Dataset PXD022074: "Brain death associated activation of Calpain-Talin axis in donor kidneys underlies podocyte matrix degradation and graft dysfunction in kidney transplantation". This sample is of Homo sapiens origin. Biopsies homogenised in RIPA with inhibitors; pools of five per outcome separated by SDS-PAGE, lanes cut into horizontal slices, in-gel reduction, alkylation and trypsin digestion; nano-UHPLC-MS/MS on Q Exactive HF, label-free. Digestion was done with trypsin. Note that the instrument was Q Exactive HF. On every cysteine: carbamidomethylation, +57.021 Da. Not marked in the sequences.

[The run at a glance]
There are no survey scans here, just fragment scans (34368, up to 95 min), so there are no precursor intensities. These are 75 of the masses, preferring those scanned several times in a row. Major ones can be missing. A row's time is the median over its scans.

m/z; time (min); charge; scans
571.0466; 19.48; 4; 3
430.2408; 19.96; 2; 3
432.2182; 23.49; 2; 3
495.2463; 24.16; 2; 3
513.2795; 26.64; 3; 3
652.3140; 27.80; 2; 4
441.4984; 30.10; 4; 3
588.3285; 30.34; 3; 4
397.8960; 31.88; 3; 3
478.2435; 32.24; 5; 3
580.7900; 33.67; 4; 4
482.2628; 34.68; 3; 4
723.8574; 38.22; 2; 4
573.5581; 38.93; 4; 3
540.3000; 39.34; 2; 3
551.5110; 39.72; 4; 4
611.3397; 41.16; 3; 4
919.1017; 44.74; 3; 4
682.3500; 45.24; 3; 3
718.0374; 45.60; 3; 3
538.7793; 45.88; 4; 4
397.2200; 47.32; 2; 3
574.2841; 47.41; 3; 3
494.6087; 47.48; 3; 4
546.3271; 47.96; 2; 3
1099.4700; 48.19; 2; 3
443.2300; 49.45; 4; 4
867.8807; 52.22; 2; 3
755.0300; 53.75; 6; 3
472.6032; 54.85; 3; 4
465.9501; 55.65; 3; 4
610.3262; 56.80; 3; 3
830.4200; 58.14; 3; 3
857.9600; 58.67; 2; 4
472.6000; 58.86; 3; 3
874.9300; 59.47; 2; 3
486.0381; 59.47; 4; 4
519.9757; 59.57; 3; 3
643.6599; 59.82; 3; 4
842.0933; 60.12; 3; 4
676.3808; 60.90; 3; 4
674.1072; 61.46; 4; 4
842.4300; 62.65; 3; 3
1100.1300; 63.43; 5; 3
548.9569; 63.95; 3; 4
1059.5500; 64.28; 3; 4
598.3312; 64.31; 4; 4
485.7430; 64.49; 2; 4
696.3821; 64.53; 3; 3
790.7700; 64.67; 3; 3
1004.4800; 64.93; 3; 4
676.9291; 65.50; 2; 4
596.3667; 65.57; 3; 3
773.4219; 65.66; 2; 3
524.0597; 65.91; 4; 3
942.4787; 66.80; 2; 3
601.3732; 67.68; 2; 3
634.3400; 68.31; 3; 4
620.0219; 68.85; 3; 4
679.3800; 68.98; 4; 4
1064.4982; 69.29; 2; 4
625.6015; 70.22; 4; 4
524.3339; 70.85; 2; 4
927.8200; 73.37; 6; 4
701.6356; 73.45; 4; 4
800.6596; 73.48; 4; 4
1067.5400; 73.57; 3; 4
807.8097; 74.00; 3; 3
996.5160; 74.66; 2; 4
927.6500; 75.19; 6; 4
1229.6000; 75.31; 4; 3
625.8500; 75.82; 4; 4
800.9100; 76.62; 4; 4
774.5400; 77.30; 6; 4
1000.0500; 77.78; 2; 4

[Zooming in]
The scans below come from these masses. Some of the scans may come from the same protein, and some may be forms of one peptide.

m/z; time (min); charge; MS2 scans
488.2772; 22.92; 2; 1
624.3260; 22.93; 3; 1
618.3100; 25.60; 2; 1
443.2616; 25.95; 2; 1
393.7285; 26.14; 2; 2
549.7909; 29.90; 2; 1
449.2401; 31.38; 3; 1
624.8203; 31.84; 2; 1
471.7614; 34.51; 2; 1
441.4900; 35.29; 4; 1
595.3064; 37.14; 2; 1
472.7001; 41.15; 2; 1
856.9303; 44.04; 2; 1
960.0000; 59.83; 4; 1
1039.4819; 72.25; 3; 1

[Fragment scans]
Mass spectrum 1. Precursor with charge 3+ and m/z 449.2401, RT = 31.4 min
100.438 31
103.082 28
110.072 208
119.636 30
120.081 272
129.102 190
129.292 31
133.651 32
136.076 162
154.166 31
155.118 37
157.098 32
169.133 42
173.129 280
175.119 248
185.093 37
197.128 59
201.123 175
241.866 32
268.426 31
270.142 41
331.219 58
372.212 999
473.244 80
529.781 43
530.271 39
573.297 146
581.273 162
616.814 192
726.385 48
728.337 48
Assignment: LSSLSDPVSERR
Estimated confidence: confident
Alternative assignments: none
Protein: Sorbin and SH3 domain-containing protein 1 (SORBS1, Q9BX66)
Ion assignments: 169.133 [internal-PV-CO] | 173.129 [a(2)] | 175.119 [y(1)] | 197.128 [internal-PV] | 201.123 [b(2)] | 270.142 [b(3)-H2O] | 331.219 [y(2)] | 372.212 [y(6)(2+)] | 473.244 [y(8)(2+)] | 529.781 [y(9)(2+)] | 530.271 [y(4)-NH3] | 573.297 [y(10)(2+)] | 616.814 [y(11)(2+)] | 726.385 [y(6)-NH3]

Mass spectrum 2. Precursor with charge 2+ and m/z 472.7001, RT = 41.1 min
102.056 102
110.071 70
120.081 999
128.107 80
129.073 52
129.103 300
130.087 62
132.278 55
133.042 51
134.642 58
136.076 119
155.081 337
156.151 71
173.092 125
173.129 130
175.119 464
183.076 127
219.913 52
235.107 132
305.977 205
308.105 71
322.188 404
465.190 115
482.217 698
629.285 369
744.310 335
Assignment: EADFCFR
Estimated confidence: confident
Alternative assignments: none
Protein: Vacuolar protein sorting-associated protein 18 homolog (VPS18, Q9P253)
Ion assignments: 102.056 [a(1)] | 120.081 [imm(F)] | 133.042 [imm(C(cam))] | 173.092 [a(2)] | 175.119 [y(1)] | 183.076 [b(2)-H2O] | 308.105 [internal-FC] | 322.188 [y(2)] | 465.190 [y(3)-NH3] | 482.217 [y(3)] | 629.285 [y(4)] | 744.310 [y(5)]

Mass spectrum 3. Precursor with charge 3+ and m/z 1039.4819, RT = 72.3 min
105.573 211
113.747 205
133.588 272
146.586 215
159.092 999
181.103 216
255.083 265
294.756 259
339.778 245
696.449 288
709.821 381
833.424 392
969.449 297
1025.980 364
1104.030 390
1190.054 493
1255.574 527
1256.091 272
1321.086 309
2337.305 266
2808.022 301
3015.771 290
Assignment: AFAWMMGDGVLYGALDCGRPDSLLSEER
Estimated confidence: fairly confident
Alternative assignments: none
Protein: Vacuolar protein sorting-associated protein 18 homolog (VPS18, Q9P253)
Ion assignments: 159.092 [imm(W)] | 709.821 [y(12)(2+)] | 833.424 [y(7)] | 969.449 [y(17)(2+)] | 1025.980 [y(18)(2+)] | 1104.030 [y(20)(2+)] | 1190.054 [y(22)(2+)] | 1255.574 [y(23)(2+)] | 1321.086 [y(24)(2+)]

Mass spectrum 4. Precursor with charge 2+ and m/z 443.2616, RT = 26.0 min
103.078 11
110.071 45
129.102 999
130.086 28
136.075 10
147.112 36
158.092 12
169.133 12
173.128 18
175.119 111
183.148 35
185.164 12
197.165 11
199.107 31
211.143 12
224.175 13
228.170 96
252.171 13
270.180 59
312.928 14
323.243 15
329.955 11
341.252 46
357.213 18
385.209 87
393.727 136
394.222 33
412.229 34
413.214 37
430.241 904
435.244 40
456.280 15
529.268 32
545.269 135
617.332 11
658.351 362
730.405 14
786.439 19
Assignment: VKLDPTGR
Estimated confidence: confident
Alternative assignments: none
Protein: Alpha-mannosidase 2C1 (MAN2C1, Q9NTJ4)
Ion assignments: 158.092 [y(1)-NH3] | 175.119 [y(1)] | 199.107 [internal-PT] | 211.143 [b(2)-NH3] | 228.170 [b(2)] | 323.243 [b(3)-H2O] | 341.252 [b(3)] | 357.213 [internal-KLD] | 385.209 [y(7)-NH3(2+)] | 393.727 [y(7)(2+)] | 412.229 [y(4)-H2O] | 413.214 [y(4)-NH3] | 430.241 [y(4)] | 456.280 [b(4)] | 545.269 [y(5)] | 658.351 [y(6)] | 786.439 [y(7)]

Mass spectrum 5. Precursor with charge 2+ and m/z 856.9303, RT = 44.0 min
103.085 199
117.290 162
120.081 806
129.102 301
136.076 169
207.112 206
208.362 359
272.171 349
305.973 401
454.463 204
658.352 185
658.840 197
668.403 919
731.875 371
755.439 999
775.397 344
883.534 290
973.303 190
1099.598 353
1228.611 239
Assignment: YSFSEDTKSPLSVPR
Estimated confidence: confident
Alternative assignments: none
Protein: Sorbin and SH3 domain-containing protein 1 (SORBS1, Q9BX66)
Ion assignments: 120.081 [imm(F)] | 136.076 [imm(Y)] | 272.171 [y(2)] | 658.352 [y(12)(2+)] | 668.403 [y(6)] | 731.875 [y(13)(2+)] | 755.439 [y(7)] | 775.397 [y(14)(2+)] | 883.534 [y(8)] | 1099.598 [y(10)]

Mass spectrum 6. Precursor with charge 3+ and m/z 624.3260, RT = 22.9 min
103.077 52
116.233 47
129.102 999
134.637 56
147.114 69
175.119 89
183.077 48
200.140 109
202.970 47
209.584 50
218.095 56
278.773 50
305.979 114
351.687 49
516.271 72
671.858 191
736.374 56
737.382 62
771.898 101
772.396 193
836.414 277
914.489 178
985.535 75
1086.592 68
Assignment: AKEAEGGAATAGPSREQLK
Estimated confidence: fairly confident
Alternative assignments: none
Protein: Vacuolar protein sorting-associated protein 18 homolog (VPS18, Q9P253)
Ion assignments: 129.102 [y(1)-H2O] | 147.114 [y(1)] | 200.140 [b(2)] | 671.858 [y(14)(2+)] | 736.374 [y(15)(2+)] | 771.898 [y(16)(2+)] | 836.414 [y(17)(2+)] | 914.489 [y(8)] | 985.535 [y(9)] | 1086.592 [y(10)]

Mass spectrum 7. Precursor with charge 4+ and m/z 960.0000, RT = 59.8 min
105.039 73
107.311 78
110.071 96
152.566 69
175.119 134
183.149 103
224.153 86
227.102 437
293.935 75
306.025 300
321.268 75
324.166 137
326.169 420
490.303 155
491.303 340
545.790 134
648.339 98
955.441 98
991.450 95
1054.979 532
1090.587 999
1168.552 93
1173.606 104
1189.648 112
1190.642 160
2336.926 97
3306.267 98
Assignment: SVHPNLPSDKSQDATSSSAAQPEVIVVPLYLVNTDR via the M+2 peak
Estimated confidence: tentative
Alternative assignments: none
Protein: Sorbin and SH3 domain-containing protein 1 (SORBS1, Q9BX66), if the peptide is right
Ion assignments: 110.071 [imm(H)] | 175.119 [y(1)] | 227.102 [internal-PE] | 324.166 [b(3)] | 326.169 [internal-PEV] | 545.790 [y(9)(2+)] | 648.339 [b(6)] | 955.441 [b(19)(2+)] | 1054.979 [b(21)(2+)] | 1090.587 [y(9)] | 1189.648 [y(10)] | 1190.642 [y(10)+i]

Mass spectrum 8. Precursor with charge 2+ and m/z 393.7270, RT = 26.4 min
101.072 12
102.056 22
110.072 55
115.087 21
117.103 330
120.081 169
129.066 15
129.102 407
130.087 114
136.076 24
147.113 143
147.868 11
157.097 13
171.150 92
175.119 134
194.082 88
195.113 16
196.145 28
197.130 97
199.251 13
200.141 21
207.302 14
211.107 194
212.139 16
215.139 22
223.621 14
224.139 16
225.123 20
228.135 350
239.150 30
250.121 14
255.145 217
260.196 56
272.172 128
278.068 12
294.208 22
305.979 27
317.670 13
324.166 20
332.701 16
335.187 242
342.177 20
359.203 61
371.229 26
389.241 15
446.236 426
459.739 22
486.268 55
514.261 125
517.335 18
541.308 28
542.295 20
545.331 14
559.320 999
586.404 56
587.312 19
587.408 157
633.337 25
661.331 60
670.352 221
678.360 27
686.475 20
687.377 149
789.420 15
Assignment: VQLSSPR
Estimated confidence: confident
Alternative assignments: none
Protein: Alpha-mannosidase 2C1 (MAN2C1, Q9NTJ4)
Ion assignments: 101.072 [imm(Q)] | 175.119 [y(1)] | 200.141 [a(2)] | 211.107 [b(2)-NH3] | 223.621 [y(4)(2+)] | 228.135 [b(2)] | 255.145 [y(2)-NH3] | 272.172 [y(2)] | 335.187 [y(6)-H2O(2+)] | 342.177 [y(3)-NH3] | 359.203 [y(3)] | 446.236 [y(4)] | 541.308 [y(5)-H2O] | 542.295 [y(5)-NH3] | 559.320 [y(5)] | 670.352 [y(6)-NH3] | 687.377 [y(6)]

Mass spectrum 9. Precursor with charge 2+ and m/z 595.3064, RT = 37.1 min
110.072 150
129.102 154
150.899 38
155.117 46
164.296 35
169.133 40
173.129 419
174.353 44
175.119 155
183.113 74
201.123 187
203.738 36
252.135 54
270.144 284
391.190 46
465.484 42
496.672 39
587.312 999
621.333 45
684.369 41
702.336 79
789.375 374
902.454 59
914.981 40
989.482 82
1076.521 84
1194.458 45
Assignment: LSSLSDPVSER
Estimated confidence: confident
Alternative assignments: none
Protein: Sorbin and SH3 domain-containing protein 1 (SORBS1, Q9BX66)
Ion assignments: 173.129 [a(2)] | 175.119 [y(1)] | 183.113 [b(2)-H2O] | 201.123 [b(2)] | 270.144 [b(3)-H2O] | 391.190 [y(3)] | 587.312 [y(5)] | 702.336 [y(6)] | 789.375 [y(7)] | 902.454 [y(8)] | 989.482 [y(9)] | 1076.521 [y(10)]

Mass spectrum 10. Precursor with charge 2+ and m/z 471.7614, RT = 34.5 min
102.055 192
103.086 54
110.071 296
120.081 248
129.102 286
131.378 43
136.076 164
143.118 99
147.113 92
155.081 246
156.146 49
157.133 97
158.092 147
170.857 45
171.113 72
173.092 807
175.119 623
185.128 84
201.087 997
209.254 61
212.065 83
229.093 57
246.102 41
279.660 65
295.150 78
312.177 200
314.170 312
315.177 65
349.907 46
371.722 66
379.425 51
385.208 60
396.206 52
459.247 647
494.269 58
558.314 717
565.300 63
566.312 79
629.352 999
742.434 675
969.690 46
Assignment: AELAVFHR
Estimated confidence: confident
Alternative assignments: none
Protein: Alpha-mannosidase 2C1 (MAN2C1, Q9NTJ4)
Ion assignments: 102.055 [imm(E)] | 110.071 [imm(H)] | 120.081 [imm(F)] | 143.118 [internal-AV-CO] | 157.133 [internal-LA-CO] | 158.092 [y(1)-NH3] | 171.113 [internal-AV] | 173.092 [a(2)] | 175.119 [y(1)] | 185.128 [internal-LA] | 201.087 [b(2)] | 279.660 [y(4)(2+)] | 295.150 [y(2)-NH3] | 312.177 [y(2)] | 314.170 [b(3)] | 315.177 [y(5)(2+)] | 371.722 [y(6)(2+)] | 385.208 [b(4)] | 459.247 [y(3)] | 558.314 [y(4)] | 629.352 [y(5)] | 742.434 [y(6)]

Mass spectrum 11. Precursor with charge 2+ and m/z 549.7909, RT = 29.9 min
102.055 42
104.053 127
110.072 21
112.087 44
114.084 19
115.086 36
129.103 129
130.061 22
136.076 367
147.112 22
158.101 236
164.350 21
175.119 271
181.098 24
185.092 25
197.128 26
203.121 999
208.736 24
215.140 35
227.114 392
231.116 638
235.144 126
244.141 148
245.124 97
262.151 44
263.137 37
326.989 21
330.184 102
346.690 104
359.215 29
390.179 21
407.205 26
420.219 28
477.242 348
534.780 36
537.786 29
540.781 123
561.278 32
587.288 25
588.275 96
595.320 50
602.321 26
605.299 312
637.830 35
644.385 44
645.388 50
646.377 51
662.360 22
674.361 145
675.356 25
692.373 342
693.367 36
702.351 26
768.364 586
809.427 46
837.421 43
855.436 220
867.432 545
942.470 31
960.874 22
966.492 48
Assignment: SRYPGLYSR
Estimated confidence: confident
Alternative assignments: none
Protein: Alpha-mannosidase 2C1 (MAN2C1, Q9NTJ4)
Ion assignments: 112.087 [imm(R-NH3)] | 136.076 [imm(Y)] | 175.119 [y(1)] | 227.114 [b(2)-NH3] | 244.141 [b(2)] | 245.124 [y(2)-NH3] | 262.151 [y(2)] | 346.690 [y(6)(2+)] | 390.179 [b(3)-NH3] | 407.205 [b(3)] | 540.781 [precursor-H2O(2+)] | 561.278 [b(5)] | 595.320 [y(5)] | 674.361 [b(6)] | 692.373 [y(6)] | 809.427 [a(7)] | 837.421 [b(7)] | 855.436 [y(7)]

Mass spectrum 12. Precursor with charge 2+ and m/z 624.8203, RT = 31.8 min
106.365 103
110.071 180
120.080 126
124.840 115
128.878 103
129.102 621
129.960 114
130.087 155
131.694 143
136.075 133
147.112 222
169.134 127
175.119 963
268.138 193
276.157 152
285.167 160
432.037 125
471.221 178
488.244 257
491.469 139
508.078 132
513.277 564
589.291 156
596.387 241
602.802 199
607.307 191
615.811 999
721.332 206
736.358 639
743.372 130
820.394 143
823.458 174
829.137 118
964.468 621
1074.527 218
Assignment: QRIDFTPSER
Estimated confidence: confident
Alternative assignments: none
Protein: Vacuolar protein sorting-associated protein 18 homolog (VPS18, Q9P253)
Ion assignments: 120.080 [imm(F)] | 175.119 [y(1)] | 268.138 [b(2)-NH3] | 285.167 [b(2)] | 471.221 [y(4)-NH3] | 488.244 [y(4)] | 513.277 [b(4)] | 589.291 [y(5)] | 615.811 [precursor-H2O(2+)] | 736.358 [y(6)] | 743.372 [b(6)-H2O] | 964.468 [y(8)] | 1074.527 [b(9)]

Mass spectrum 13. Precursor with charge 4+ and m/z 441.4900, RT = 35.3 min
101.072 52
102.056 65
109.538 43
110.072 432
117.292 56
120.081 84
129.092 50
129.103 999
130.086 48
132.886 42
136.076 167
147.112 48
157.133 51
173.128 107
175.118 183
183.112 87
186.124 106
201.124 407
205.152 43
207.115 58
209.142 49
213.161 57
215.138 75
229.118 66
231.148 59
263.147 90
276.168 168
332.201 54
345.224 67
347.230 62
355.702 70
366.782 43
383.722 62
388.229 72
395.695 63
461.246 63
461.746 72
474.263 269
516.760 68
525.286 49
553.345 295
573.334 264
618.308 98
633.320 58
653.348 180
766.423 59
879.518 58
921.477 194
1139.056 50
Assignment: IDLGKANEPNHVELGR via the M+1 peak
Estimated confidence: confident
Alternative assignments: none
Protein: Vacuolar protein sorting-associated protein 18 homolog (VPS18, Q9P253)
Ion assignments: 102.056 [imm(E)] | 110.072 [imm(H)] | 175.118 [y(1)] | 201.124 [a(2)] | 229.118 [b(2)] | 345.224 [y(3)] | 355.702 [y(6)(2+)] | 461.246 [y(8)(2+)] | 461.746 [y(8)(2+)+i] | 474.263 [y(4)] | 516.760 [y(9)-H2O(2+)] | 573.334 [y(5)] | 618.308 [y(11)(2+)]

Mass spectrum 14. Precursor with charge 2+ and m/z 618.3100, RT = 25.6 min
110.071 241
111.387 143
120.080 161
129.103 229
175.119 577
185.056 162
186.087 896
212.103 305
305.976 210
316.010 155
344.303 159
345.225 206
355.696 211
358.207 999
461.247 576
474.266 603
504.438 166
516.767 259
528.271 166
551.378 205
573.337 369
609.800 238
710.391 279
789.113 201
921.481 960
Assignment: ANEPNHVELGR
Estimated confidence: confident
Alternative assignments: none
Protein: Vacuolar protein sorting-associated protein 18 homolog (VPS18, Q9P253)
Ion assignments: 110.071 [imm(H)] | 175.119 [y(1)] | 186.087 [b(2)] | 212.103 [internal-PN] | 345.225 [y(3)] | 355.696 [y(6)(2+)] | 461.247 [y(8)(2+)] | 474.266 [y(4)] | 516.767 [y(9)-H2O(2+)] | 573.337 [y(5)] | 609.800 [precursor-NH3(2+)] | 710.391 [y(6)] | 921.481 [y(8)]

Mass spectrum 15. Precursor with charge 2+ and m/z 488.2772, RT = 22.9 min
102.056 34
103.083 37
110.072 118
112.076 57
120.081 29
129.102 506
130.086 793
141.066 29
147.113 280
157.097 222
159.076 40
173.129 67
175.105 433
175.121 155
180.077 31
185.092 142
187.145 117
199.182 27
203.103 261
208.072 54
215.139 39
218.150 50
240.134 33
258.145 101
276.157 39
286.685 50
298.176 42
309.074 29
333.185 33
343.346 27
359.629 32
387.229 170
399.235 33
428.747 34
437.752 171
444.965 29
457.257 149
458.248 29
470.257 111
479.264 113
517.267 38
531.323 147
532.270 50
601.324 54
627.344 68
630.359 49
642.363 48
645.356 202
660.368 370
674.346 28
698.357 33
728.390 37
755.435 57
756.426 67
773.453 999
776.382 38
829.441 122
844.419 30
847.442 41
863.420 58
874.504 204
Assignment: TTLERVEK
Estimated confidence: confident
Alternative assignments: none
Protein: Alpha-mannosidase 2C1 (MAN2C1, Q9NTJ4)
Ion assignments: 102.056 [imm(E)] | 129.102 [y(1)-H2O] | 130.086 [y(1)-NH3] | 147.113 [y(1)] | 175.105 [a(2)] | 185.092 [b(2)-H2O] | 187.145 [internal-TL-CO] | 203.103 [b(2)] | 215.139 [internal-TL] | 258.145 [y(2)-H2O] | 276.157 [y(2)] | 298.176 [b(3)-H2O] | 387.229 [y(6)(2+)] | 399.235 [internal-LER] | 428.747 [y(7)-H2O(2+)] | 437.752 [y(7)(2+)] | 479.264 [precursor-H2O(2+)] | 531.323 [y(4)] | 601.324 [b(5)] | 642.363 [y(5)-H2O] | 660.368 [y(5)] | 755.435 [y(6)-H2O] | 756.426 [y(6)-NH3] | 773.453 [y(6)] | 829.441 [b(7)] | 874.504 [y(7)]

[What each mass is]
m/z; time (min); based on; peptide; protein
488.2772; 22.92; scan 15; TTLERVEK; MAN2C1
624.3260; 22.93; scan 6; AKEAEGGAATAGPSREQLK; VPS18
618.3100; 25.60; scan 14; ANEPNHVELGR; VPS18
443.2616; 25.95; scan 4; VKLDPTGR; MAN2C1
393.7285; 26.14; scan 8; VQLSSPR; MAN2C1
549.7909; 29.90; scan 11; SRYPGLYSR; MAN2C1
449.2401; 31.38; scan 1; LSSLSDPVSERR; SORBS1
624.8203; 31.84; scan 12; QRIDFTPSER; VPS18
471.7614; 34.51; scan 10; AELAVFHR; MAN2C1
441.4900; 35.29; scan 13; IDLGKANEPNHVELGR via the M+1 peak; VPS18
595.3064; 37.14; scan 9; LSSLSDPVSER; SORBS1
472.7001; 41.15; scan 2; EADFCFR; VPS18
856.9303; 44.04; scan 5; YSFSEDTKSPLSVPR; SORBS1
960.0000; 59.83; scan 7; SVHPNLPSDKSQDATSSSAAQPEVIVVPLYLVNTDR via the M+2 peak (uncertain); SORBS1, if the peptide is right
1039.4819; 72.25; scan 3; AFAWMMGDGVLYGALDCGRPDSLLSEER; VPS18

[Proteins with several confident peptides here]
- Scans 1, 5 and 9: 3 peptides of Sorbin and SH3 domain-containing protein 1 (SORBS1, Q9BX66). These scans cover residues 324-335 and 464-478 of its 1292 residues. Scan 7 may belong here too.
- Scans 2, 3, 6, 12, 13 and 14: 6 peptides of Vacuolar protein sorting-associated protein 18 homolog (VPS18, Q9P253). These scans cover residues 47-56, 79-94, 283-310, 429-435 and 915-933 of its 973 residues.
- Scans 4, 8, 10, 11 and 15: 5 peptides of Alpha-mannosidase 2C1 (MAN2C1, Q9NTJ4). These scans cover residues 12-19, 176-183, 308-316, 488-494 and 696-703 of its 1040 residues.